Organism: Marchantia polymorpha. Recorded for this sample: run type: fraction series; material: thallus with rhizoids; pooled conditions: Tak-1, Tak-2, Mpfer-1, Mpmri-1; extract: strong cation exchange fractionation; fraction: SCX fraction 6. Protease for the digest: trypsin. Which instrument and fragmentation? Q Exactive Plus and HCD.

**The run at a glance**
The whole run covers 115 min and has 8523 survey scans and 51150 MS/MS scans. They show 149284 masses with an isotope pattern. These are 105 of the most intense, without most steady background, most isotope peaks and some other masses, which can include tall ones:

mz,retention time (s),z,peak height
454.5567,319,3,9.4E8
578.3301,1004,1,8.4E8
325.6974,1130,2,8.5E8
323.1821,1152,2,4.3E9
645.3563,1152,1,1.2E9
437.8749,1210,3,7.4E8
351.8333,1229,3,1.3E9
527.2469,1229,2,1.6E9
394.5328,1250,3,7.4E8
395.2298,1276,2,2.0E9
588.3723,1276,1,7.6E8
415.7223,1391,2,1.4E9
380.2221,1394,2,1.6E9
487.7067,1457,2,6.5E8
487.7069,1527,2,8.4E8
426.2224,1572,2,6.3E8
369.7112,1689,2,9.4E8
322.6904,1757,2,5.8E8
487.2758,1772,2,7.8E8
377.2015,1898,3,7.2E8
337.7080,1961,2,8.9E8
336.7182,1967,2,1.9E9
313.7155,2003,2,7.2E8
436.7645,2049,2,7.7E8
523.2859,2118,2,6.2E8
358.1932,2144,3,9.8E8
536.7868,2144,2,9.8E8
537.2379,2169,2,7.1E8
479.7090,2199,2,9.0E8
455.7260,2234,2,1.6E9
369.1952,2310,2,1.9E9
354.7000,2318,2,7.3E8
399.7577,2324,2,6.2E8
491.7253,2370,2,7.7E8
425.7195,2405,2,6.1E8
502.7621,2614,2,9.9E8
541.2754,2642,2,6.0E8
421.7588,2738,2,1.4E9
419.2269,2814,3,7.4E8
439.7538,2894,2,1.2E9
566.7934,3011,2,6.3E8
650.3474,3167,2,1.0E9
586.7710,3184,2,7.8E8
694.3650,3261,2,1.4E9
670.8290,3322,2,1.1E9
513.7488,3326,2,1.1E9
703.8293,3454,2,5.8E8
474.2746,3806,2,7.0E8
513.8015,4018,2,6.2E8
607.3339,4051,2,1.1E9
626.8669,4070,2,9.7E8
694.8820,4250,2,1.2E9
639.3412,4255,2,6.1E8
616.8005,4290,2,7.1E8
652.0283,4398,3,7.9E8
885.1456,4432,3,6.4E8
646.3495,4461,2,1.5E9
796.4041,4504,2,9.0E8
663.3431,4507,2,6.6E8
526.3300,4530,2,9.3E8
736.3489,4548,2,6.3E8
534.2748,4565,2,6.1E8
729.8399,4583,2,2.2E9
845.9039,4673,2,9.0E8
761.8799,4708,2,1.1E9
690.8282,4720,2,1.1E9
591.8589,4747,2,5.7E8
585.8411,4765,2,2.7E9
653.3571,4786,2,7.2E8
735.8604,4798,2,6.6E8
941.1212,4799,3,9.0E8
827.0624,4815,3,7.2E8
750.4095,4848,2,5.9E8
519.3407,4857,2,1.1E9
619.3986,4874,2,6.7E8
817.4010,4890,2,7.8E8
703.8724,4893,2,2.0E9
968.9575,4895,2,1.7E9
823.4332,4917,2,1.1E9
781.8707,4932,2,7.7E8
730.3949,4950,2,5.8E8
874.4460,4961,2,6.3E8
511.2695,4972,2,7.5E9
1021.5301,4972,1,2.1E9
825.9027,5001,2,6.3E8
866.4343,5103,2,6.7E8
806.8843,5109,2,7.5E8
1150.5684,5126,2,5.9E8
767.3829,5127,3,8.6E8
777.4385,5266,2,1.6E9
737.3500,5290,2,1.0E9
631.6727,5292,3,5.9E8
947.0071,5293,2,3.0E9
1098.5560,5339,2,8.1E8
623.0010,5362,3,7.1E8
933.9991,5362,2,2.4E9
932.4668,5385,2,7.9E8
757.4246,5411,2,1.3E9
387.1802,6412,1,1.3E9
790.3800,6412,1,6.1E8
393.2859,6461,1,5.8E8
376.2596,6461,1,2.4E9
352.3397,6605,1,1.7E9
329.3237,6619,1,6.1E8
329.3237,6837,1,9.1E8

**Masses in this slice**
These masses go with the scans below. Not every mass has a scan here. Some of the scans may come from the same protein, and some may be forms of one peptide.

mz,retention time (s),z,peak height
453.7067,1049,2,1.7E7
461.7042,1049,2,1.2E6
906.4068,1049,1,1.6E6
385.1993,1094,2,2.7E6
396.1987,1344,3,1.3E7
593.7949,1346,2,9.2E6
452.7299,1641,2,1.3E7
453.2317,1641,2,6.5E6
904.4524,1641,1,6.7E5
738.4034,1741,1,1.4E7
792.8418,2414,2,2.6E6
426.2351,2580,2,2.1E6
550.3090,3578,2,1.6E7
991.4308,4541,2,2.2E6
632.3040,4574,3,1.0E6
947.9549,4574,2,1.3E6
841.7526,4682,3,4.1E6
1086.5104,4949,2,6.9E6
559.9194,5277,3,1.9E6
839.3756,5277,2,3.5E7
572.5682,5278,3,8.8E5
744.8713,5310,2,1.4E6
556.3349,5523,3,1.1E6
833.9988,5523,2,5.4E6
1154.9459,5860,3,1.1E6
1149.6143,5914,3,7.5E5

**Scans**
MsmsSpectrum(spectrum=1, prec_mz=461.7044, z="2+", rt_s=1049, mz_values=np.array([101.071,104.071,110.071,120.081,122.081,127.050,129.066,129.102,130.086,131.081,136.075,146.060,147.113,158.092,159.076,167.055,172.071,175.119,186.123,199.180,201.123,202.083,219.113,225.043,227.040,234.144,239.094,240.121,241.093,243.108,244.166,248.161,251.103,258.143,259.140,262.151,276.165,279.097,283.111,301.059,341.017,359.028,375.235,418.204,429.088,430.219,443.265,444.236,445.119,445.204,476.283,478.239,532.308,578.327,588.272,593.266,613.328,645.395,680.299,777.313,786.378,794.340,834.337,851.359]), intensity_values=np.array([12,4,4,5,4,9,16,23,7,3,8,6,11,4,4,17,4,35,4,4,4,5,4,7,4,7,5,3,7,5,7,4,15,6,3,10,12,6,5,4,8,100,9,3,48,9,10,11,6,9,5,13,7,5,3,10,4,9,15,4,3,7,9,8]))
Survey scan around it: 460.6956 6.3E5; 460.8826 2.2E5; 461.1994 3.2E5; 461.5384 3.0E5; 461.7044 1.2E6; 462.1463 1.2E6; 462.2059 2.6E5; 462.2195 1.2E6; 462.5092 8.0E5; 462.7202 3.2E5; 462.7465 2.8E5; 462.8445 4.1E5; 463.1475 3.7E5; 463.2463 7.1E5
Matches:
1) AGNSDW(+15.99)TR 0.90
Matched peaks:
m/z 101.071: a_2
m/z 129.066: b_2
m/z 158.092: y_1-NH3
m/z 175.119: y_1
m/z 243.108: b_3
m/z 259.140: y_2-NH3
m/z 276.165: y_2
m/z 478.239: y_3
m/z 593.266: y_4
m/z 680.299: y_5
m/z 777.313: y_6-NH3
m/z 794.340: y_6
m/z 834.337: y_7-NH3
m/z 851.359: y_7

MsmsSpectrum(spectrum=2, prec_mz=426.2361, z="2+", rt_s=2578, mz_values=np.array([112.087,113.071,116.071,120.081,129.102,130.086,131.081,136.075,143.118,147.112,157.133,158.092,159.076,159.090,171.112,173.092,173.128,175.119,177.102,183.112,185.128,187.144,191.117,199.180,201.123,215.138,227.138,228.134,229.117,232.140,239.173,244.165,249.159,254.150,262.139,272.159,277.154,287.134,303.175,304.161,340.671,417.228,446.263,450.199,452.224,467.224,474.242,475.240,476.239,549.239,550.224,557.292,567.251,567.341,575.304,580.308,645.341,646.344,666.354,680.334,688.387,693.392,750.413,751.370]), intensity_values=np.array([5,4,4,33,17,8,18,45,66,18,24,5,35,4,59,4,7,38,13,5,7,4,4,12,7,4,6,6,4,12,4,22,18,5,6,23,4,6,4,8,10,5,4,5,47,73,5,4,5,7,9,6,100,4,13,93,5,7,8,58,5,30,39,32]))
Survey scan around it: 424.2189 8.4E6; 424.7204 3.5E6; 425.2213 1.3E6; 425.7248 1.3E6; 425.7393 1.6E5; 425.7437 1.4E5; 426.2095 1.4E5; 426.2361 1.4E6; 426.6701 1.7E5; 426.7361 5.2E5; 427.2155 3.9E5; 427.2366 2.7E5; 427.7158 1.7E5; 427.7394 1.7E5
Matches:
1) TGLLYER 0.99
Matched peaks:
m/z 112.087: imm. R-NH3
m/z 131.081: a_2
m/z 136.075: imm. Y
m/z 158.092: y_1-NH3
m/z 159.076: b_2
m/z 175.119: y_1
m/z 244.165: a_3
m/z 254.150: b_3-H2O
m/z 272.159: b_3
m/z 287.134: y_2-NH3
m/z 304.161: y_2
m/z 417.228: p-H2O++
m/z 450.199: y_3-NH3
m/z 467.224: y_3
m/z 580.308: y_4
m/z 693.392: y_5
m/z 750.413: y_6

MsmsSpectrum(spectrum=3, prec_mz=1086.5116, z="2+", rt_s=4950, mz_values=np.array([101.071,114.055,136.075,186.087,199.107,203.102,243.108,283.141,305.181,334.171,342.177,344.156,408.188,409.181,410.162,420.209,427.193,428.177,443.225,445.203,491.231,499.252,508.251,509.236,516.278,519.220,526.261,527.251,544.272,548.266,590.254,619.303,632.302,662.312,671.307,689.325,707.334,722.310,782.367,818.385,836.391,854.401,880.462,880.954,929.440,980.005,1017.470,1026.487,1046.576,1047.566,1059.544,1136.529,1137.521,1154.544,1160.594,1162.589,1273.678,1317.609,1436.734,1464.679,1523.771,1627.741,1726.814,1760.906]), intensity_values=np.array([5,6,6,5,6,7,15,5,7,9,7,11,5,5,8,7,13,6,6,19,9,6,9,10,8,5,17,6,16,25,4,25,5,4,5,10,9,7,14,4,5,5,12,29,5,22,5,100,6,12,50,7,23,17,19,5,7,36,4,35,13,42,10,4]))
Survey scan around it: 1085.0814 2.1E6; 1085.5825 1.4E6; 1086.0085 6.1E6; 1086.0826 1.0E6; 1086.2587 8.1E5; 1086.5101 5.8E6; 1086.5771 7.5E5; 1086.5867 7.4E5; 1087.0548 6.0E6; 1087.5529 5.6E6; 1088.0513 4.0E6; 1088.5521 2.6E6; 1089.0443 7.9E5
Matches:
1) TTGGQVYFYQPFYAGADSAK via the M+1 peak 0.99
Matched peaks:
m/z 101.071: imm. Q
m/z 136.075: imm. Y
m/z 186.087: int(GQ)
m/z 203.102: b_2
m/z 243.108: int(GGQ)
m/z 305.181: y_3
m/z 342.177: int(GGQV)
m/z 344.156: int(TGGQ)
m/z 408.188: int(PFY)
m/z 420.209: y_4
m/z 427.193: b_5-H2O
m/z 428.177: b_5-NH3
m/z 445.203: b_5
m/z 516.278: a_6
m/z 526.261: b_6-H2O
m/z 527.251: b_6-NH3
m/z 544.272: b_6
m/z 548.266: y_6
m/z 619.303: y_7
m/z 689.325: b_7-H2O
m/z 707.334: b_7
m/z 782.367: y_8
m/z 836.391: b_8-H2O
m/z 854.401: b_8
m/z 929.440: y_9
m/z 1017.470: b_9
m/z 1026.487: y_10
m/z 1136.529: y_11-H2O
m/z 1137.521: y_11-NH3
m/z 1154.544: y_11
m/z 1317.609: y_12
m/z 1464.679: y_13
m/z 1627.741: y_14
m/z 1726.814: y_15

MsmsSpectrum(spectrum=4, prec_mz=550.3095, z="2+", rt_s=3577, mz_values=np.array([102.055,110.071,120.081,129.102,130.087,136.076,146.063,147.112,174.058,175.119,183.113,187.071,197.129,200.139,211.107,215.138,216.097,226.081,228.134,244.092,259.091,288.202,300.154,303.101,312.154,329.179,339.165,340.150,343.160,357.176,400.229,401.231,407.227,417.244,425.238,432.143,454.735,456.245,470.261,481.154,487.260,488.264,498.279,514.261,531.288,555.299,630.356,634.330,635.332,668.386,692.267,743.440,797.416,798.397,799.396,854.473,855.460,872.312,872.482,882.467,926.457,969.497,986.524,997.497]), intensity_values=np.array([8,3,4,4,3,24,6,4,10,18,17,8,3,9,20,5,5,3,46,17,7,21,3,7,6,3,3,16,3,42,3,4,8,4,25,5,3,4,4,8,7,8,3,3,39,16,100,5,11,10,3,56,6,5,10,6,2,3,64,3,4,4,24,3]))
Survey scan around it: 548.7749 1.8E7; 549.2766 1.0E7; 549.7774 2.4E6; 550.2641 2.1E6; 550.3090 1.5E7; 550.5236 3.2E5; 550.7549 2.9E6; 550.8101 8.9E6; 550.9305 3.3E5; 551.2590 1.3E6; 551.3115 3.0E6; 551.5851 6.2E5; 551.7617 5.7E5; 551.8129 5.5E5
Matches:
1) LNEIVNEIR 0.99
Matched peaks:
m/z 102.055: imm. E
m/z 175.119: y_1
m/z 200.139: a_2
m/z 211.107: b_2-NH3
m/z 216.097: int(NE-CO)
m/z 226.081: int(NE-H2O)
m/z 228.134: b_2
m/z 244.092: int(NE)
m/z 288.202: y_2
m/z 329.179: a_3
m/z 339.165: b_3-H2O
m/z 340.150: b_3-NH3
m/z 343.160: int(VNE)
m/z 357.176: b_3
m/z 417.244: y_3
m/z 456.245: int(NEIV)
m/z 470.261: b_4
m/z 514.261: y_4-NH3
m/z 531.288: y_4
m/z 630.356: y_5
m/z 743.440: y_6
m/z 854.473: y_7-H2O
m/z 855.460: y_7-NH3
m/z 872.482: y_7
m/z 969.497: y_8-NH3
m/z 986.524: y_8
Likely also present: EGLYFSGPAR [z=2] - b_2 187.071, b_3 300.154, y_4 400.229, y_5 487.260, y_6 634.330

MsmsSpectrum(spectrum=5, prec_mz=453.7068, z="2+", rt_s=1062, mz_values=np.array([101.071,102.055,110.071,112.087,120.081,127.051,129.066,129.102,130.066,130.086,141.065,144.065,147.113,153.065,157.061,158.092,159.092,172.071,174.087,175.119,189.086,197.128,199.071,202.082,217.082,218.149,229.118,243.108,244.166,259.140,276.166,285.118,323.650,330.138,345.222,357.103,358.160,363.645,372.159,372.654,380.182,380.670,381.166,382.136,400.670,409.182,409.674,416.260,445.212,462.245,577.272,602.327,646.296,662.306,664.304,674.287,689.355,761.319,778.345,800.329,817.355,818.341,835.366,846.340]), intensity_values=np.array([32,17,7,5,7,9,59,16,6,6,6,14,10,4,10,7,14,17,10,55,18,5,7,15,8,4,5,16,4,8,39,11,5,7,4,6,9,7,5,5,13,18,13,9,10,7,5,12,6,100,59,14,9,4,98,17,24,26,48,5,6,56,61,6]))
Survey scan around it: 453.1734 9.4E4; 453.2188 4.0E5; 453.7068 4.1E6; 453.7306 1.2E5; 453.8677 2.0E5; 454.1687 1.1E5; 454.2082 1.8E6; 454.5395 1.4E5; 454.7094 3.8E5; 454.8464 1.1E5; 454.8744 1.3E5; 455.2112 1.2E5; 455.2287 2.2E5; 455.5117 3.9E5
Compared with scan 1, this peptide measures about 16.00 Da lighter. Recurring here: scan 1's b_2, b_3, y_1 and y_2. Moved by the same mass: scan 1's y_3 to 462.245, y_4 to 577.272, y_5 to 664.304, y_6 to 778.345, y_7 to 835.366.
Matches:
1) AGNSDWTR 0.99
Matched peaks:
m/z 101.071: a_2
m/z 112.087: imm. R-NH3
m/z 129.066: b_2
m/z 158.092: y_1-NH3
m/z 159.092: imm. W
m/z 172.071: int(GN)
m/z 174.087: int(NS-CO)
m/z 175.119: y_1
m/z 202.082: int(NS)
m/z 243.108: b_3
m/z 259.140: y_2-NH3
m/z 276.166: y_2
m/z 323.650: y_5-H2O++
m/z 330.138: b_4
m/z 380.670: y_6-H2O++
m/z 381.166: y_6-NH3++
m/z 409.182: y_7-H2O++
m/z 409.674: y_7-NH3++
m/z 462.245: y_3
m/z 577.272: y_4
m/z 646.296: y_5-H2O
m/z 664.304: y_5
m/z 761.319: y_6-NH3
m/z 778.345: y_6
m/z 817.355: y_7-H2O
m/z 818.341: y_7-NH3
m/z 835.366: y_7
Likely also present: DTSGEALGR [z=2] - b_2 217.082, y_3 345.222, y_4 416.260, y_6 602.327, y_7 689.355

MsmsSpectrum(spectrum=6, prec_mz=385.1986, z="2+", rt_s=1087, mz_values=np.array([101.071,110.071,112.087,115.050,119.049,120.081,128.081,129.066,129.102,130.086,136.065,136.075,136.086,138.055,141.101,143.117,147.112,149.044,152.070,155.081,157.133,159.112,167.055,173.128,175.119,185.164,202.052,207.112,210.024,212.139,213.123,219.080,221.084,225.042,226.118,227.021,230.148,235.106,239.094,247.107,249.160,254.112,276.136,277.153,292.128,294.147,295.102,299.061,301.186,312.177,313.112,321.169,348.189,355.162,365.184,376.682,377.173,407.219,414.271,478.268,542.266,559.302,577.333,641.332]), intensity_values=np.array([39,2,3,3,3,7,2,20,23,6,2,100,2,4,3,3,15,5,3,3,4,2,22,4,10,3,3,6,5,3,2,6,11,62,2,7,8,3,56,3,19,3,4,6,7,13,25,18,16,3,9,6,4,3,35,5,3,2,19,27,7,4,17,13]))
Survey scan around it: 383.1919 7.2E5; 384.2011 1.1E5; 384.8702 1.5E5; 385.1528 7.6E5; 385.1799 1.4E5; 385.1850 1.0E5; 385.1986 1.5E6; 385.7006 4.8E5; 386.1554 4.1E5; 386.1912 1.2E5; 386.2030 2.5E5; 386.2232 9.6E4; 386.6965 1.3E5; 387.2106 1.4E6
Matches:
1) GAYLAM(+15.99)K 0.99
Matched peaks:
m/z 101.071: a_2
m/z 129.066: b_2
m/z 129.102: y_1-H2O
m/z 130.086: y_1-NH3
m/z 136.075: imm. Y
m/z 147.112: y_1
m/z 230.148: y_2-CH4SO
m/z 276.136: y_2-H2O
m/z 292.128: b_3
m/z 294.147: y_2
m/z 301.186: y_3-CH4SO
m/z 321.169: y_5++
m/z 348.189: int(AYL)
m/z 365.184: y_3
m/z 376.682: p-NH3++
m/z 414.271: y_4-CH4SO
m/z 478.268: y_4
m/z 577.333: y_5-CH4SO
m/z 641.332: y_5

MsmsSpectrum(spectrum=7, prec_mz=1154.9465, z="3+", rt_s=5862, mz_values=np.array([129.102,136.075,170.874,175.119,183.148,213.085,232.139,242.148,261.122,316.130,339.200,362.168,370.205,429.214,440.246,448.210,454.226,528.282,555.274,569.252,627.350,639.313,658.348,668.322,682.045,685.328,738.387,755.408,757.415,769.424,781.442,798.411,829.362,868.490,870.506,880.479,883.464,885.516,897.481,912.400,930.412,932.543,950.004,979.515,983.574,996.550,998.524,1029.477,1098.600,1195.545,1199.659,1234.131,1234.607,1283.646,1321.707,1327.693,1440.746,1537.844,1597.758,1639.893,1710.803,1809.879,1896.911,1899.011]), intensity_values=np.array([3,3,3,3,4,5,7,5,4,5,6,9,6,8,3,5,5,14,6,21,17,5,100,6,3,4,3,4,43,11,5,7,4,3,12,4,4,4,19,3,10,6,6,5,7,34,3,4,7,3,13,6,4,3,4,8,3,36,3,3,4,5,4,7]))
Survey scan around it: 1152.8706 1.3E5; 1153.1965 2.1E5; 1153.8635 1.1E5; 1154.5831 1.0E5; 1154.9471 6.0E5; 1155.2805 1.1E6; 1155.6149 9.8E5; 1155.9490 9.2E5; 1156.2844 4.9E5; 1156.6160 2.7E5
Matches:
1) LQQPAM(+15.99)LVVPDIQDPYTPLQTDLIVPLSEGR 0.99
Matched peaks:
m/z 136.075: imm. Y
m/z 175.119: y_1
m/z 213.085: int(PD)
m/z 232.139: y_2
m/z 242.148: b_2
m/z 261.122: int(PY)
m/z 316.130: int(PAM(+15.99))
m/z 339.200: int(PLQ)
m/z 362.168: int(PYT)
m/z 370.205: b_3
m/z 429.214: int(PAM(+15.99)L)
m/z 440.246: int(TPLQ)
m/z 448.210: y_4
m/z 454.226: int(PDIQ)
m/z 528.282: int(PAM(+15.99)LV)
m/z 555.274: int(PLQTD)
m/z 569.252: int(PDIQD)
m/z 627.350: int(PAM(+15.99)LVV)
m/z 658.348: y_6
m/z 685.328: b_6
m/z 757.415: y_7
m/z 769.424: y_14++
m/z 798.411: b_7
m/z 870.506: y_8
m/z 897.481: b_8
m/z 932.543: b_9-CH4SO
m/z 950.004: y_17++
m/z 979.515: b_9-NH3
m/z 983.574: y_9
m/z 996.550: b_9
m/z 998.524: y_18-H2O++
m/z 1098.600: y_10
m/z 1199.659: y_11
m/z 1234.131: y_22++
m/z 1321.707: b_12
m/z 1537.844: y_14
m/z 1899.011: y_17

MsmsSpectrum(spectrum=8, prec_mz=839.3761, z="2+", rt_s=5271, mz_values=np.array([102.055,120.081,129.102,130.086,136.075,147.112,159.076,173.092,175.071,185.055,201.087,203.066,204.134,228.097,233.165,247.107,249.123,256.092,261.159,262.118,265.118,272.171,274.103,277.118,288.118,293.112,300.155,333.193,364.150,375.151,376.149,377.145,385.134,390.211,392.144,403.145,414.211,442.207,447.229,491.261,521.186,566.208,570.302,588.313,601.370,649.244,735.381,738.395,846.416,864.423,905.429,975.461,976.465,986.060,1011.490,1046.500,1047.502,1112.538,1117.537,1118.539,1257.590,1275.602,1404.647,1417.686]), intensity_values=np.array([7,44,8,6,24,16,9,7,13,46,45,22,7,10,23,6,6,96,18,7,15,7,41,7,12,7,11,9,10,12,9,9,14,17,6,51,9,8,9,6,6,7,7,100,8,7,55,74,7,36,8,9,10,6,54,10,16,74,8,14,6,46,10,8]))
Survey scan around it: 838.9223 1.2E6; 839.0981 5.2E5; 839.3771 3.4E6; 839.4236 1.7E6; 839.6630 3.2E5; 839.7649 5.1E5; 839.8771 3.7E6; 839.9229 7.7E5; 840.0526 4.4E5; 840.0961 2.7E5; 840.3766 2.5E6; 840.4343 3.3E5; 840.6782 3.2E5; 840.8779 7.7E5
Matches:
1) DSAEYTFEFPTGWK 0.99
Matched peaks:
m/z 102.055: imm. E
m/z 120.081: imm. F
m/z 129.102: y_1-H2O
m/z 130.086: y_1-NH3
m/z 136.075: imm. Y
m/z 147.112: y_1
m/z 159.076: int(SA)
m/z 173.092: int(AE-CO)
m/z 175.071: a_2
m/z 185.055: b_2-H2O
m/z 201.087: int(AE)
m/z 203.066: b_2
m/z 247.107: int(YT-H2O)
m/z 249.123: int(TF)
m/z 256.092: b_3-H2O
m/z 265.118: int(YT)
m/z 274.103: b_3
m/z 277.118: int(FE)
m/z 288.118: int(SAE)
m/z 293.112: int(EY)
m/z 333.193: y_2
m/z 364.150: int(AEY)
m/z 375.151: a_4
m/z 385.134: b_4-H2O
m/z 390.211: y_3
m/z 403.145: b_4
m/z 442.207: int(PTGW)
m/z 491.261: y_4
m/z 566.208: b_5
m/z 570.302: y_5-H2O
m/z 588.313: y_5
m/z 649.244: b_6-H2O
m/z 735.381: y_6
m/z 846.416: y_7-H2O
m/z 864.423: y_7
m/z 1011.490: y_8
m/z 1112.538: y_9
m/z 1257.590: y_10-H2O
m/z 1275.602: y_10
m/z 1404.647: y_11

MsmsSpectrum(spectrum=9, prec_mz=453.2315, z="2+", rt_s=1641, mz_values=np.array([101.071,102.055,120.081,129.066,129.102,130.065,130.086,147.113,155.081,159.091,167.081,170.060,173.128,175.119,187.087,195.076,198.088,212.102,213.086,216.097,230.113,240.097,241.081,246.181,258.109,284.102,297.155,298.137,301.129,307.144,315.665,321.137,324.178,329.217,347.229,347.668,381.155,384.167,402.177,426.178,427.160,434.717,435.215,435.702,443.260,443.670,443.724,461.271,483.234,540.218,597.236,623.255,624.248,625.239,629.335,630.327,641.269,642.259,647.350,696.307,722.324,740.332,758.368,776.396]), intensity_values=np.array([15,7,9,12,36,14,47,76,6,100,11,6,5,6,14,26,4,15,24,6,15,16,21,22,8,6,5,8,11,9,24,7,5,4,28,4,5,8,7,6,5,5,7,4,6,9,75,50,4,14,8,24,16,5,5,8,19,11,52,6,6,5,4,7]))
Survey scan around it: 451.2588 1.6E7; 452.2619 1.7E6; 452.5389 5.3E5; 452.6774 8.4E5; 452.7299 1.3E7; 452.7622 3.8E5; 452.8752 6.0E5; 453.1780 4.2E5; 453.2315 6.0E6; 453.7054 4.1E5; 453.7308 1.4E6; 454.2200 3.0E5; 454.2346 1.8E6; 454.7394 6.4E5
Matches:
1) QEWNTVK via the M+1 peak 0.99
Matched peaks:
m/z 101.071: a_1
m/z 102.055: imm. E
m/z 129.102: y_1-H2O
m/z 130.086: y_1-NH3
m/z 147.113: y_1
m/z 159.091: imm. W
m/z 198.088: int(NT-H2O)
m/z 216.097: int(NT)
m/z 230.113: a_2
m/z 240.097: b_2-H2O
m/z 241.081: b_2-NH3
m/z 246.181: y_2
m/z 258.109: b_2
m/z 301.129: int(WN)
m/z 315.665: y_5-NH3++
m/z 324.178: y_5++
m/z 329.217: y_3-H2O
m/z 347.229: y_3
m/z 384.167: int(WNT-H2O)
m/z 402.177: int(WNT)
m/z 426.178: b_3-H2O
m/z 427.160: b_3-NH3
m/z 443.260: y_4-H2O
m/z 443.724: p-H2O++
m/z 461.271: y_4
m/z 540.218: b_4-H2O
m/z 629.335: y_5-H2O
m/z 630.327: y_5-NH3
m/z 641.269: b_5-H2O
m/z 647.350: y_5
m/z 740.332: b_6-H2O
m/z 776.396: y_6

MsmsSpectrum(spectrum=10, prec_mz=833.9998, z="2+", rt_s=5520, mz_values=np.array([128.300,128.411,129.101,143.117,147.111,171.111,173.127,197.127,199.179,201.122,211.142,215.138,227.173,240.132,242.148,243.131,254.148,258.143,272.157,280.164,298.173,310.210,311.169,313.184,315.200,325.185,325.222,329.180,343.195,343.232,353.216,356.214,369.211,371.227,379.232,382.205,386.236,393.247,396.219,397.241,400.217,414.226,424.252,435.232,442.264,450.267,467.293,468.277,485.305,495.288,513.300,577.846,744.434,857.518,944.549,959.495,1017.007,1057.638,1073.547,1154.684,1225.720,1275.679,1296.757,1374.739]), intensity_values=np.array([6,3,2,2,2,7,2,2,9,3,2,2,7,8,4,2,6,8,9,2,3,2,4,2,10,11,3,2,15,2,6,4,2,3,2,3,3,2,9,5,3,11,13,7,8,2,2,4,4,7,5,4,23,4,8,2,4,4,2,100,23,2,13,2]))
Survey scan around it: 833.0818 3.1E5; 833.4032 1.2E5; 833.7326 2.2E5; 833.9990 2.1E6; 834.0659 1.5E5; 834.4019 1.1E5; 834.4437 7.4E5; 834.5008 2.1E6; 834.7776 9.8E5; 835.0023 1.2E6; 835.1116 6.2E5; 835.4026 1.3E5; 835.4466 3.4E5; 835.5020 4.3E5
Matches:
1) VASLAAPLSIPLVYPR 0.99
Matched peaks:
m/z 143.117: a_2
m/z 171.111: b_2
m/z 173.127: int(SL-CO)
m/z 201.122: int(SL)
m/z 211.142: int(PL)
m/z 240.132: b_3-H2O
m/z 254.148: int(ASL-H2O)
m/z 258.143: b_3
m/z 272.157: int(ASL)
m/z 280.164: int(PLS-H2O)
m/z 298.173: int(PLS)
m/z 310.210: int(PLV)
m/z 343.195: int(ASLA)
m/z 343.232: a_4
m/z 353.216: b_4-H2O
m/z 369.211: int(APLS)
m/z 371.227: b_4
m/z 424.252: b_5-H2O
m/z 435.232: y_3
m/z 442.264: b_5
m/z 485.305: a_6
m/z 495.288: b_6-H2O
m/z 513.300: b_6
m/z 577.846: y_10++
m/z 744.434: y_6
m/z 857.518: y_7
m/z 944.549: y_8
m/z 1057.638: y_9
m/z 1154.684: y_10
m/z 1225.720: y_11
m/z 1296.757: y_12

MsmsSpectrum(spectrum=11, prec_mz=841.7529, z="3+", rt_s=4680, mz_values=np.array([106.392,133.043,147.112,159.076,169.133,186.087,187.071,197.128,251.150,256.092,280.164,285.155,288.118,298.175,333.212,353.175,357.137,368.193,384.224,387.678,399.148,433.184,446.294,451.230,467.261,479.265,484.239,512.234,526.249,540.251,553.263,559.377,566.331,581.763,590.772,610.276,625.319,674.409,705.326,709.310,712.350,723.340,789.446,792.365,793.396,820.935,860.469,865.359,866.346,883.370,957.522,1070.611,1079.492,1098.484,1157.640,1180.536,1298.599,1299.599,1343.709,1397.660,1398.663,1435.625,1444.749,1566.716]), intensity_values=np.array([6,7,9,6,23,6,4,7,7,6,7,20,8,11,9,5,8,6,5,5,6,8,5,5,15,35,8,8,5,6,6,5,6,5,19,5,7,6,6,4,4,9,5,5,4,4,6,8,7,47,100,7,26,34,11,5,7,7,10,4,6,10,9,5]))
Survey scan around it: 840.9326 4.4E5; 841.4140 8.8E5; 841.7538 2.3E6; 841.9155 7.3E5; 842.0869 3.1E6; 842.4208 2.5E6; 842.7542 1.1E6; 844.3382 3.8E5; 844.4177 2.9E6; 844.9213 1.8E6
Matches:
1) HLAENGTC(+57.02)PVTGESLPADDLISVK 0.99
Matched peaks:
m/z 133.043: imm. C(cam)
m/z 147.112: y_1
m/z 159.076: int(GT)
m/z 169.133: int(PV-CO)
m/z 187.071: int(GE)
m/z 197.128: int(PV)
m/z 251.150: b_2
m/z 280.164: int(PVT-H2O)
m/z 288.118: int(TGE)
m/z 298.175: int(PVT)
m/z 333.212: y_3
m/z 399.148: int(PADD)
m/z 433.184: b_8-H2O++
m/z 446.294: y_4
m/z 451.230: b_4
m/z 479.265: y_9++
m/z 484.239: int(PVTGE)
m/z 512.234: int(PADDL)
m/z 540.251: b_10++
m/z 559.377: y_5
m/z 581.763: b_11-H2O++
m/z 590.772: b_11++
m/z 610.276: b_12-H2O++
m/z 625.319: int(PADDLI)
m/z 674.409: y_6
m/z 705.326: b_7-H2O
m/z 723.340: b_7
m/z 820.935: y_16++
m/z 860.469: y_8
m/z 865.359: b_8-H2O
m/z 866.346: b_8-NH3
m/z 883.370: b_8
m/z 957.522: y_9
m/z 1070.611: y_10
m/z 1079.492: b_10
m/z 1157.640: y_11
m/z 1180.536: b_11
m/z 1343.709: y_13
m/z 1435.625: b_14-H2O
m/z 1444.749: y_14
m/z 1566.716: b_15

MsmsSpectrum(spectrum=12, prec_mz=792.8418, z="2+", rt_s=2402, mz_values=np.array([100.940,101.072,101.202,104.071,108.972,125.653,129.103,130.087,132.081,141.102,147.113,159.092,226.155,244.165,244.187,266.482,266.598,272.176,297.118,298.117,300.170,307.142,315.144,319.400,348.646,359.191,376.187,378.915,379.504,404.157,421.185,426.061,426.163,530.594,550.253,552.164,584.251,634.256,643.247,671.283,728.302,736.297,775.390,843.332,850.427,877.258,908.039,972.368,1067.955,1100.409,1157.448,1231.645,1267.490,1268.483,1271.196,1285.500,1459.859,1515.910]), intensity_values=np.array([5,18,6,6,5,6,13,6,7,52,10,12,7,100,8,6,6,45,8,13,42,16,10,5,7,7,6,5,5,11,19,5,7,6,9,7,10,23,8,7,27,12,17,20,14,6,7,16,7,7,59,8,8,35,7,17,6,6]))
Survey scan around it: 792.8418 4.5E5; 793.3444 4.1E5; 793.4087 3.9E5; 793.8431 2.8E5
Matches:
1) IWQGQEDGSYNC(+57.02)K 0.99
Matched peaks:
m/z 101.072: imm. Q
m/z 129.103: y_1-H2O
m/z 130.087: y_1-NH3
m/z 147.113: y_1
m/z 159.092: imm. W
m/z 272.176: a_2
m/z 300.170: b_2
m/z 307.142: y_2
m/z 315.144: int(WQ)
m/z 404.157: y_3-NH3
m/z 421.185: y_3
m/z 584.251: y_4
m/z 634.256: y_11-H2O++
m/z 671.283: y_5
m/z 728.302: y_6
m/z 736.297: y_12++
m/z 843.332: y_7
m/z 972.368: y_8
m/z 1157.448: y_10
m/z 1267.490: y_11-H2O
m/z 1268.483: y_11-NH3
m/z 1285.500: y_11

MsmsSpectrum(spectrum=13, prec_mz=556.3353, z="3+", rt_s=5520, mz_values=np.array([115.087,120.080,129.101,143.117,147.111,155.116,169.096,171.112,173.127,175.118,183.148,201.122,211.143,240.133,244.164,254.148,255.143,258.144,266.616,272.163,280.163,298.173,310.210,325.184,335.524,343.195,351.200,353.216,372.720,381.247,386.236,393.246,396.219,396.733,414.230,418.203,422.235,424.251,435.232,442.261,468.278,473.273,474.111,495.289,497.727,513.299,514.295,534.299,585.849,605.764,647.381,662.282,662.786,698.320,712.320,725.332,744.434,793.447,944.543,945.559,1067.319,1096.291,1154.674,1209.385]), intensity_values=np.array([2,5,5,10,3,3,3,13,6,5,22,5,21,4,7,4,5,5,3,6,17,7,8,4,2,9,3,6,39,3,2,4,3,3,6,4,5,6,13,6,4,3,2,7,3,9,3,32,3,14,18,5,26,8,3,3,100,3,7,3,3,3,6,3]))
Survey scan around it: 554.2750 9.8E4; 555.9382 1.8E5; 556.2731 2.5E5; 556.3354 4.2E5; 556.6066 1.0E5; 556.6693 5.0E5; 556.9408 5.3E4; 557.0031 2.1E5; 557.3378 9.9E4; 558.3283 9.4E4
Same neutral mass as scan 10, at another charge and at about the same time. Recurring here: that scan's b_2, b_3, b_5, b_6, y_3, y_6, y_8 and y_10.
Matches:
1) VASLAAPLSIPLVYPR 0.99
Matched peaks:
m/z 143.117: a_2
m/z 169.096: int(AP)
m/z 171.112: b_2
m/z 173.127: int(SL-CO)
m/z 175.118: y_1
m/z 183.148: int(PL-CO)
m/z 201.122: int(SL)
m/z 211.143: int(PL)
m/z 240.133: b_3-H2O
m/z 255.143: y_2-NH3
m/z 258.144: b_3
m/z 280.163: int(PLS-H2O)
m/z 298.173: int(PLS)
m/z 310.210: int(PLV)
m/z 343.195: int(ASLA)
m/z 353.216: b_4-H2O
m/z 372.720: y_6++
m/z 418.203: y_3-NH3
m/z 424.251: b_5-H2O
m/z 435.232: y_3
m/z 442.261: b_5
m/z 473.273: int(PLVY)
m/z 495.289: b_6-H2O
m/z 513.299: b_6
m/z 534.299: y_4
m/z 647.381: y_5
m/z 744.434: y_6
m/z 944.543: y_8
m/z 1154.674: y_10

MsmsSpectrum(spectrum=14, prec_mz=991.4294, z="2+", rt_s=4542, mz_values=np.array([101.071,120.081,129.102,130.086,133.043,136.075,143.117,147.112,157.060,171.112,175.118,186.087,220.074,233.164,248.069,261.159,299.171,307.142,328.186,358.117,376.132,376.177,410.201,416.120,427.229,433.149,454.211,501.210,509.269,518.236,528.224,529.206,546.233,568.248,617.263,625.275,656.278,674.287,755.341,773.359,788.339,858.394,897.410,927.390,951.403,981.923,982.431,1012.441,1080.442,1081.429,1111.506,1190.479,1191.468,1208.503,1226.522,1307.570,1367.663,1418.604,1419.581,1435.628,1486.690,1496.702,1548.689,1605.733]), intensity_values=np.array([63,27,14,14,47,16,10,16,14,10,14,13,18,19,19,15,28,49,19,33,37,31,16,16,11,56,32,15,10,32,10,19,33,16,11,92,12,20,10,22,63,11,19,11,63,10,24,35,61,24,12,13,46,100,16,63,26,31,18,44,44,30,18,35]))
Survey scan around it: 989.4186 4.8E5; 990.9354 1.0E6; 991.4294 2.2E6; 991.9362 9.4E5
Matches:
1) C(+57.02)SQGLQVQEYYGNFC(+57.02)K via the M+1 peak 0.99
Matched peaks:
m/z 101.071: imm. Q
m/z 120.081: imm. F
m/z 129.102: y_1-H2O
m/z 130.086: y_1-NH3
m/z 133.043: a_1
m/z 136.075: imm. Y
m/z 143.117: int(GL-CO)
m/z 147.112: y_1
m/z 171.112: int(GL)
m/z 186.087: int(QG)
m/z 220.074: a_2
m/z 248.069: b_2
m/z 299.171: int(QGL)
m/z 307.142: y_2
m/z 358.117: b_3-H2O
m/z 416.120: b_4-NH3
m/z 427.229: int(QGLQ)
m/z 433.149: b_4
m/z 454.211: y_3
m/z 518.236: a_5
m/z 528.224: b_5-H2O
m/z 529.206: b_5-NH3
m/z 546.233: b_5
m/z 568.248: y_4
m/z 625.275: y_5
m/z 656.278: b_6-H2O
m/z 674.287: b_6
m/z 755.341: b_7-H2O
m/z 773.359: b_7
m/z 788.339: y_6
m/z 858.394: y_14-H2O++
m/z 951.403: y_7
m/z 981.923: p-H2O++
m/z 982.431: p-H2O++ 13C
m/z 1012.441: b_9-H2O
m/z 1080.442: y_8
m/z 1191.468: y_9-NH3
m/z 1208.503: y_9
m/z 1307.570: y_10
m/z 1418.604: y_11-NH3
m/z 1435.628: y_11
m/z 1605.733: y_13

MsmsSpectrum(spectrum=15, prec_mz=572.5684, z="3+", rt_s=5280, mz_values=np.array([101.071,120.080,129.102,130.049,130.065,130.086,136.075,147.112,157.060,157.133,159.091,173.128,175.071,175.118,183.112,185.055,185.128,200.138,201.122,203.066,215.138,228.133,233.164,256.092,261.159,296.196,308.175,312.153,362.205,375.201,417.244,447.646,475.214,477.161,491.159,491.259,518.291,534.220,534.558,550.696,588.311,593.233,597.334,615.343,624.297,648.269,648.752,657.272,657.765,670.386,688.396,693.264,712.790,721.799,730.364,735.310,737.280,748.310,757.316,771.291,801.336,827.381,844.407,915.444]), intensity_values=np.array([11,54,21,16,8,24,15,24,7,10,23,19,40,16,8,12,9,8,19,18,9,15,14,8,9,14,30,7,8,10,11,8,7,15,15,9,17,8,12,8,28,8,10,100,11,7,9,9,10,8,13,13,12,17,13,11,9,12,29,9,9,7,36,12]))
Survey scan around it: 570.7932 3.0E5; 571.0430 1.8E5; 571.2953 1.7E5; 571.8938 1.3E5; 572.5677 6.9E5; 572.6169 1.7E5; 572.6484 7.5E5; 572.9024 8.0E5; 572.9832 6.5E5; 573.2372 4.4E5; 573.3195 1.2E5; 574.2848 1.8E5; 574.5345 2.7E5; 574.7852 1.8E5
Matches:
1) DSAEYTFEFPTGWK plus a calcium ion in place of two protons (+37.947 Da), site not determined 0.40
Matched peaks:
m/z 120.080: imm. F
m/z 129.102: y_1-H2O
m/z 130.086: y_1-NH3
m/z 136.075: imm. Y
m/z 147.112: y_1
m/z 159.091: imm. W
m/z 175.071: a_2
m/z 185.055: b_2-H2O
m/z 203.066: b_2
m/z 256.092: b_3-H2O
m/z 491.259: y_4
m/z 534.220: y_13+++
m/z 534.558: y_13+++ 13C
m/z 588.311: y_5
m/z 648.269: y_10-H2O++
m/z 657.272: y_10++
m/z 712.790: y_11-H2O++
m/z 721.799: y_11++
m/z 748.310: y_12-H2O++
m/z 757.316: y_12++

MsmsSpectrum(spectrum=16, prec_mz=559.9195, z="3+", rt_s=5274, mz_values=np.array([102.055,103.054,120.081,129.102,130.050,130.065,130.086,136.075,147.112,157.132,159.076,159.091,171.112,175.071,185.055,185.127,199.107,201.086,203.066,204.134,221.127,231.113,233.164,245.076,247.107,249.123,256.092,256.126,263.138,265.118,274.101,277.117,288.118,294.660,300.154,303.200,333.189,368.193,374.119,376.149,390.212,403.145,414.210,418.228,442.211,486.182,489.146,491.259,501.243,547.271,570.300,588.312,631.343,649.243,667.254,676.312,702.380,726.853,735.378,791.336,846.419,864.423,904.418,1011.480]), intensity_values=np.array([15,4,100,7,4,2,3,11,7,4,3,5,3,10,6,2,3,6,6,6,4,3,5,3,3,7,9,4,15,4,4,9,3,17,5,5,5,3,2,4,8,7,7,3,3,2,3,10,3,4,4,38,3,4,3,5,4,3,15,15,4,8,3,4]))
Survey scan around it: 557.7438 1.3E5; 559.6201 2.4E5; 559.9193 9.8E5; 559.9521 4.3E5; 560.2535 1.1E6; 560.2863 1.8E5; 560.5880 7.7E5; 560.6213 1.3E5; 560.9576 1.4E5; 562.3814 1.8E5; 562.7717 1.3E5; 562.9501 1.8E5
The same neutral mass as scan 8, at another charge and at about the same time. The peaks in common include that scan's y_1, y_2, y_3, y_4, y_5, y_6, y_7 and y_8.
Matches:
1) DSAEYTFEFPTGWK 0.99
Matched peaks:
m/z 102.055: imm. E
m/z 120.081: imm. F
m/z 129.102: y_1-H2O
m/z 130.086: y_1-NH3
m/z 136.075: imm. Y
m/z 147.112: y_1
m/z 159.076: int(SA)
m/z 159.091: imm. W
m/z 171.112: int(PT-CO)
m/z 175.071: a_2
m/z 185.055: b_2-H2O
m/z 199.107: int(PT)
m/z 201.086: int(AE)
m/z 203.066: b_2
m/z 221.127: int(TF-CO)
m/z 231.113: int(TF-H2O)
m/z 247.107: int(YT-H2O)
m/z 249.123: int(TF)
m/z 256.092: b_3-H2O
m/z 256.126: int(PTG)
m/z 265.118: int(YT)
m/z 274.101: b_3
m/z 277.117: int(FE)
m/z 288.118: int(SAE)
m/z 294.660: y_5++
m/z 333.189: y_2
m/z 368.193: y_6++
m/z 390.212: y_3
m/z 403.145: b_4
m/z 491.259: y_4
m/z 570.300: y_5-H2O
m/z 588.312: y_5
m/z 649.243: b_6-H2O
m/z 667.254: b_6
m/z 735.378: y_6
m/z 846.419: y_7-H2O
m/z 864.423: y_7
m/z 1011.480: y_8

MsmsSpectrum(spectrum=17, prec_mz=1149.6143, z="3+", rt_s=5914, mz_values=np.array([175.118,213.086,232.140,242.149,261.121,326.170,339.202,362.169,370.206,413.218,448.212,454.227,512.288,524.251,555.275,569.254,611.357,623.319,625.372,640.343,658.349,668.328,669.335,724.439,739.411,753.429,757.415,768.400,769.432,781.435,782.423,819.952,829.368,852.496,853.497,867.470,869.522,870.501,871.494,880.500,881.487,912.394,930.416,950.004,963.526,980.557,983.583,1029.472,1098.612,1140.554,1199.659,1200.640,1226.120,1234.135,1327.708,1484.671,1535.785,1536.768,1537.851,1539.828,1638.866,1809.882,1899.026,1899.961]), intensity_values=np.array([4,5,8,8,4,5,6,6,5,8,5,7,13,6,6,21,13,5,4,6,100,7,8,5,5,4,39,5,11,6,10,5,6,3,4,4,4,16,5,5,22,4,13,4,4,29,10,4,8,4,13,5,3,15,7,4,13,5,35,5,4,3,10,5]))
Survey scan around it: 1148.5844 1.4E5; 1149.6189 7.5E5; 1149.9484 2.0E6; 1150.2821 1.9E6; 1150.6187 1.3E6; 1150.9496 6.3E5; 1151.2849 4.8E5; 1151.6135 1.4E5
Compared with scan 7, the neutral mass is about 16.00 Da lighter. Shared peaks include scan 7's y_9, y_10, y_11, y_14, y_14++, y_17, y_17++ and y_22++. Shifted by that mass: scan 7's b_6 to 669.335, b_7 to 782.423, b_8 to 881.487, b_9 to 980.557.
Matches:
1) LQQPAMLVVPDIQDPYTPLQTDLIVPLSEGR 0.99
Matched peaks:
m/z 175.118: y_1
m/z 213.086: int(PD)
m/z 232.140: y_2
m/z 242.149: b_2
m/z 261.121: int(PY)
m/z 326.170: int(PDI)
m/z 339.202: int(PLQ)
m/z 362.169: int(PYT)
m/z 370.206: b_3
m/z 413.218: int(PAML)
m/z 448.212: y_4
m/z 454.227: int(PDIQ)
m/z 512.288: int(PAMLV)
m/z 555.275: int(PLQTD)
m/z 569.254: int(PDIQD)
m/z 611.357: int(PAMLVV)
m/z 640.343: y_6-H2O
m/z 658.349: y_6
m/z 669.335: b_6
m/z 739.411: y_7-H2O
m/z 757.415: y_7
m/z 769.432: y_14++
m/z 782.423: b_7
m/z 819.952: y_15++
m/z 852.496: y_8-H2O
m/z 853.497: a_8
m/z 870.501: y_8
m/z 881.487: b_8
m/z 950.004: y_17++
m/z 963.526: b_9-NH3
m/z 980.557: b_9
m/z 983.583: y_9
m/z 1098.612: y_10
m/z 1199.659: y_11
m/z 1234.135: y_22++
m/z 1327.708: y_12
m/z 1537.851: y_14
m/z 1899.026: y_17

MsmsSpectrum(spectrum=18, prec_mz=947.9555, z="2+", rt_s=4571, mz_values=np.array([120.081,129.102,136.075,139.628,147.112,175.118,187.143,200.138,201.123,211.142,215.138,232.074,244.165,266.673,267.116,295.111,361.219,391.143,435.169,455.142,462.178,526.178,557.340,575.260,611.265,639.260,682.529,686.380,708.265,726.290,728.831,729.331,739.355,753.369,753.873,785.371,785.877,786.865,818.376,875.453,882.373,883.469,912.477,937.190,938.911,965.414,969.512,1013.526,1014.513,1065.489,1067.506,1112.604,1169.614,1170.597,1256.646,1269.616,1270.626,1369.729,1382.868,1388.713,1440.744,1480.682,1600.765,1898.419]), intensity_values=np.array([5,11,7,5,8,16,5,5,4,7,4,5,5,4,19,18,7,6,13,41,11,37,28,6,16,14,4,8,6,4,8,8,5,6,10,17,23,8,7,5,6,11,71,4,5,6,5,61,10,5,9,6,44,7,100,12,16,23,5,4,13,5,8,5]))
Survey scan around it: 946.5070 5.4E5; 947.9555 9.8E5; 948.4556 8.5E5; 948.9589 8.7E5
Matches:
1) M(+15.99)FC(+57.02)AISGVTPEEPVVSR 0.99
Matched peaks:
m/z 120.081: imm. F
m/z 175.118: y_1
m/z 201.123: int(IS)
m/z 232.074: int(C(+57.02)A)
m/z 267.116: a_2
m/z 295.111: b_2
m/z 361.219: y_3
m/z 391.143: b_3-CH4SO
m/z 455.142: b_3
m/z 462.178: b_4-CH4SO
m/z 526.178: b_4
m/z 557.340: y_5
m/z 575.260: b_5-CH4SO
m/z 611.265: a_5
m/z 639.260: b_5
m/z 686.380: y_6
m/z 726.290: b_6
m/z 912.477: y_8
m/z 965.414: b_9-H2O
m/z 1013.526: y_9
m/z 1169.614: y_11
m/z 1256.646: y_12
m/z 1369.729: y_13

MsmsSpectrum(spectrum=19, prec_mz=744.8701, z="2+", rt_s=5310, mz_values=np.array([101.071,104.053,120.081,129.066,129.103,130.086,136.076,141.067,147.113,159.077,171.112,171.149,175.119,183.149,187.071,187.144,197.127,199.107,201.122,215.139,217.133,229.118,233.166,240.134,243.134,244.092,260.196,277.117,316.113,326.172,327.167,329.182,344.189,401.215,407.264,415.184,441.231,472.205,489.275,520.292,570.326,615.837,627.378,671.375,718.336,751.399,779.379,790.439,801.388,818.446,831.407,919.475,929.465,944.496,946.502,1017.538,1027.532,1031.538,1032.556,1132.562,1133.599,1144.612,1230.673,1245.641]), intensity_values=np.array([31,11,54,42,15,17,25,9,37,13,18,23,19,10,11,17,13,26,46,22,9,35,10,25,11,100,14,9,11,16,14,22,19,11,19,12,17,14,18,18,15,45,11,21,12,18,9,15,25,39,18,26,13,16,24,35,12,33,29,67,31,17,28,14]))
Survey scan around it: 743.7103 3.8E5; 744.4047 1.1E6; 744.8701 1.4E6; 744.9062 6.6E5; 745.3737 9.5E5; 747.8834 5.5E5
Matches:
1) GADLDAQFTYFLK 0.99
Matched peaks:
m/z 101.071: a_2
m/z 120.081: imm. F
m/z 129.066: b_2
m/z 129.103: y_1-H2O
m/z 130.086: y_1-NH3
m/z 136.076: imm. Y
m/z 147.113: y_1
m/z 159.077: int(AD-CO)
m/z 187.071: int(AD)
m/z 201.122: int(DL-CO)
m/z 229.118: int(DL)
m/z 244.092: b_3
m/z 260.196: y_2
m/z 401.215: y_6-NH3++
m/z 407.264: y_3
m/z 415.184: int(ADLD)
m/z 472.205: b_5
m/z 570.326: y_4
m/z 671.375: y_5
m/z 818.446: y_6
m/z 946.502: y_7
m/z 1017.538: y_8
m/z 1132.562: y_9
m/z 1245.641: y_10
Likely also present: ELTLSLIDEAVER [z=2] - y_1 175.119, b_2 243.134, y_6 718.336, y_8 944.496, y_9 1031.538, y_10 1144.612

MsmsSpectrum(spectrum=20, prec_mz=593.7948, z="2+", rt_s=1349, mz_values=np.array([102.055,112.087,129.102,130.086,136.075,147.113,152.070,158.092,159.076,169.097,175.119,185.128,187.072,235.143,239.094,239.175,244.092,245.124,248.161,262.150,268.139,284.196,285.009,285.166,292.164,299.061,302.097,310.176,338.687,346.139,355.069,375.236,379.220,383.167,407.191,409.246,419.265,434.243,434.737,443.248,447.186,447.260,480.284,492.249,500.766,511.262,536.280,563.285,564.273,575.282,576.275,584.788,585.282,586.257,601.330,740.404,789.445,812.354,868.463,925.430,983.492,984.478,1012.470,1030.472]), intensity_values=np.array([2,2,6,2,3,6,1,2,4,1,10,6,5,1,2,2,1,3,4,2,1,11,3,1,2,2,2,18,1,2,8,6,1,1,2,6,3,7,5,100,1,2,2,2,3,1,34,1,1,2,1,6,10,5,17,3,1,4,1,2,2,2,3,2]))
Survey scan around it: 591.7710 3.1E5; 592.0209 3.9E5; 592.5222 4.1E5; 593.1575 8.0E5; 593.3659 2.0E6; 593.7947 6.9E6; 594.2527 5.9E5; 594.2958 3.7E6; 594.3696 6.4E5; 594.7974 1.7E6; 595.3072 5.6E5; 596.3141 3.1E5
Matches:
1) DADQRPELSR 0.99
Matched peaks:
m/z 102.055: imm. E
m/z 112.087: imm. R-NH3
m/z 158.092: y_1-NH3
m/z 159.076: a_2
m/z 175.119: y_1
m/z 187.072: b_2
m/z 244.092: int(DQ)
m/z 245.124: y_2-NH3
m/z 262.150: y_2
m/z 285.166: int(QR)
m/z 292.164: y_5-H2O++
m/z 302.097: b_3
m/z 375.236: y_3
m/z 379.220: y_6++
m/z 434.243: y_7-H2O++
m/z 434.737: y_7-NH3++
m/z 443.248: y_7++
m/z 492.249: y_8-NH3++
m/z 500.766: y_8++
m/z 511.262: int(QRPE)
m/z 536.280: y_9++
m/z 584.788: p-H2O++
m/z 585.282: p-NH3++
m/z 586.257: b_5
m/z 601.330: y_5
m/z 740.404: y_6-NH3
m/z 812.354: b_7
m/z 868.463: y_7-NH3
m/z 925.430: b_8
m/z 983.492: y_8-NH3
m/z 984.478: a_9
m/z 1012.470: b_9

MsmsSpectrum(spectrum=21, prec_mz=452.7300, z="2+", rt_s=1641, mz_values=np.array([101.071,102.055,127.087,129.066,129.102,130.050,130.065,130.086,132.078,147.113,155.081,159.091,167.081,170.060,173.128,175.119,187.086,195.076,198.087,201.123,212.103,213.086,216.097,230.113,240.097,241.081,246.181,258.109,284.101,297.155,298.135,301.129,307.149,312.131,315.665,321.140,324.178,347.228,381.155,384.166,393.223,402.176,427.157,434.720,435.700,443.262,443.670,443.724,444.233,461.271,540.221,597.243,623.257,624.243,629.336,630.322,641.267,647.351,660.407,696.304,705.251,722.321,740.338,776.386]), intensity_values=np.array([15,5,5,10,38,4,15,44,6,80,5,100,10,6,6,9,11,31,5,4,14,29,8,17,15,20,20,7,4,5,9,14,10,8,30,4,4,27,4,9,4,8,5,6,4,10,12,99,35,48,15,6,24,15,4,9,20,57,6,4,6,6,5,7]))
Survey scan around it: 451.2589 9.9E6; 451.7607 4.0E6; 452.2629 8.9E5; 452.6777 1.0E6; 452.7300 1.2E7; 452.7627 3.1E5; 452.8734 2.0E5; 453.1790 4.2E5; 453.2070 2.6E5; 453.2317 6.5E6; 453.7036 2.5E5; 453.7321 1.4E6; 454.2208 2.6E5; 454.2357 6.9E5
Matches:
1) QEWNTVK 0.99
Matched peaks:
m/z 101.071: a_1
m/z 102.055: imm. E
m/z 129.102: y_1-H2O
m/z 130.086: y_1-NH3
m/z 147.113: y_1
m/z 159.091: imm. W
m/z 173.128: int(TV-CO)
m/z 198.087: int(NT-H2O)
m/z 201.123: int(TV)
m/z 216.097: int(NT)
m/z 230.113: a_2
m/z 240.097: b_2-H2O
m/z 241.081: b_2-NH3
m/z 246.181: y_2
m/z 258.109: b_2
m/z 301.129: int(WN)
m/z 315.665: y_5-NH3++
m/z 324.178: y_5++
m/z 347.228: y_3
m/z 384.166: int(WNT-H2O)
m/z 402.176: int(WNT)
m/z 427.157: b_3-NH3
m/z 443.262: y_4-H2O
m/z 443.724: p-H2O++
m/z 461.271: y_4
m/z 540.221: b_4-H2O
m/z 629.336: y_5-H2O
m/z 630.322: y_5-NH3
m/z 641.267: b_5-H2O
m/z 647.351: y_5
m/z 740.338: b_6-H2O
m/z 776.386: y_6

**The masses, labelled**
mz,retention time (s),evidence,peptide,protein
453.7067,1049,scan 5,AGNSDWTR,PsbP C-terminal domain-containing protein (A0A176VY28)
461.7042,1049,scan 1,AGNSDW(+15.99)TR,PsbP C-terminal domain-containing protein (A0A176VY28)
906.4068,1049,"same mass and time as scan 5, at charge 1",AGNSDWTR,PsbP C-terminal domain-containing protein (A0A176VY28)
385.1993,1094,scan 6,GAYLAM(+15.99)K,Protein transport protein Sec24-like CEF (A0AAF6BZ51)
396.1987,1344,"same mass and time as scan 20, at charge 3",DADQRPELSR,Protein transport protein Sec24-like CEF (A0AAF6BZ51)
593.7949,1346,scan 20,DADQRPELSR,Protein transport protein Sec24-like CEF (A0AAF6BZ51)
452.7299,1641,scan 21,QEWNTVK,Pre-mRNA-processing factor 19 (A0AAF6B7T1)
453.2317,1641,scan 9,QEWNTVK via the M+1 peak,Pre-mRNA-processing factor 19 (A0AAF6B7T1)
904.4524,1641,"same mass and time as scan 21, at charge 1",QEWNTVK,Pre-mRNA-processing factor 19 (A0AAF6B7T1)
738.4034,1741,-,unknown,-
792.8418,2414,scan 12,IWQGQEDGSYNC(+57.02)K,Pre-mRNA-processing factor 19 (A0AAF6B7T1)
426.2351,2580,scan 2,TGLLYER,Pre-mRNA-processing factor 19 (A0AAF6B7T1)
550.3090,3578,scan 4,LNEIVNEIR,Protein transport protein Sec24-like CEF (A0AAF6BZ51)
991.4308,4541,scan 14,C(+57.02)SQGLQVQEYYGNFC(+57.02)K via the M+1 peak,Protein transport protein Sec24-like CEF (A0AAF6BZ51)
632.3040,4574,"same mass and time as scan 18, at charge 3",M(+15.99)FC(+57.02)AISGVTPEEPVVSR,Pre-mRNA-processing factor 19 (A0AAF6B7T1)
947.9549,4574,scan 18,M(+15.99)FC(+57.02)AISGVTPEEPVVSR,Pre-mRNA-processing factor 19 (A0AAF6B7T1)
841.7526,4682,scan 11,HLAENGTC(+57.02)PVTGESLPADDLISVK,Pre-mRNA-processing factor 19 (A0AAF6B7T1)
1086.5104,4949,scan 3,TTGGQVYFYQPFYAGADSAK via the M+1 peak,Protein transport protein Sec24-like CEF (A0AAF6BZ51)
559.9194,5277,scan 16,DSAEYTFEFPTGWK,PsbP C-terminal domain-containing protein (A0A176VY28)
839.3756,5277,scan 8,DSAEYTFEFPTGWK,PsbP C-terminal domain-containing protein (A0A176VY28)
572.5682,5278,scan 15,DSAEYTFEFPTGWK with a calcium ion in place of two protons (+37.947 Da); the site is not settled (only a guess),"PsbP C-terminal domain-containing protein (A0A176VY28), if the peptide is right"
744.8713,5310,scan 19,GADLDAQFTYFLK,Protein transport protein Sec24-like CEF (A0AAF6BZ51)
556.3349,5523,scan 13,VASLAAPLSIPLVYPR,Protein transport protein Sec24-like CEF (A0AAF6BZ51)
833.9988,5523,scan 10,VASLAAPLSIPLVYPR,Protein transport protein Sec24-like CEF (A0AAF6BZ51)
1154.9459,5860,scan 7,LQQPAM(+15.99)LVVPDIQDPYTPLQTDLIVPLSEGR,Protein transport protein Sec24-like CEF (A0AAF6BZ51)
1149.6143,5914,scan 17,LQQPAMLVVPDIQDPYTPLQTDLIVPLSEGR,Protein transport protein Sec24-like CEF (A0AAF6BZ51)

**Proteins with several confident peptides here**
- Scans 1, 5, 8 and 16: 2 peptides of PsbP C-terminal domain-containing protein (AXG93_1823s1040, A0A176VY28). These scans cover residues 168-181 and 291-298 of its 327 residues. Scan 15 may belong here too.
- Scans 2, 9, 11, 12, 18 and 21: 5 peptides of Pre-mRNA-processing factor 19 (Mp_4g08560, A0AAF6B7T1). These scans cover residues 1-17, 19-25, 31-54, 290-302 and 470-476 of its 525 residues.
- Scans 3, 4, 6, 7, 10, 13, 14, 17, 19 and 20: 8 peptides of Protein transport protein Sec24-like CEF (Mp_7g13350, A0AAF6BZ51). These scans cover residues 528-537, 614-644, 674-680, 762-781, 804-819, 888-900, 984-999 and 1085-1093 of its 1146 residues.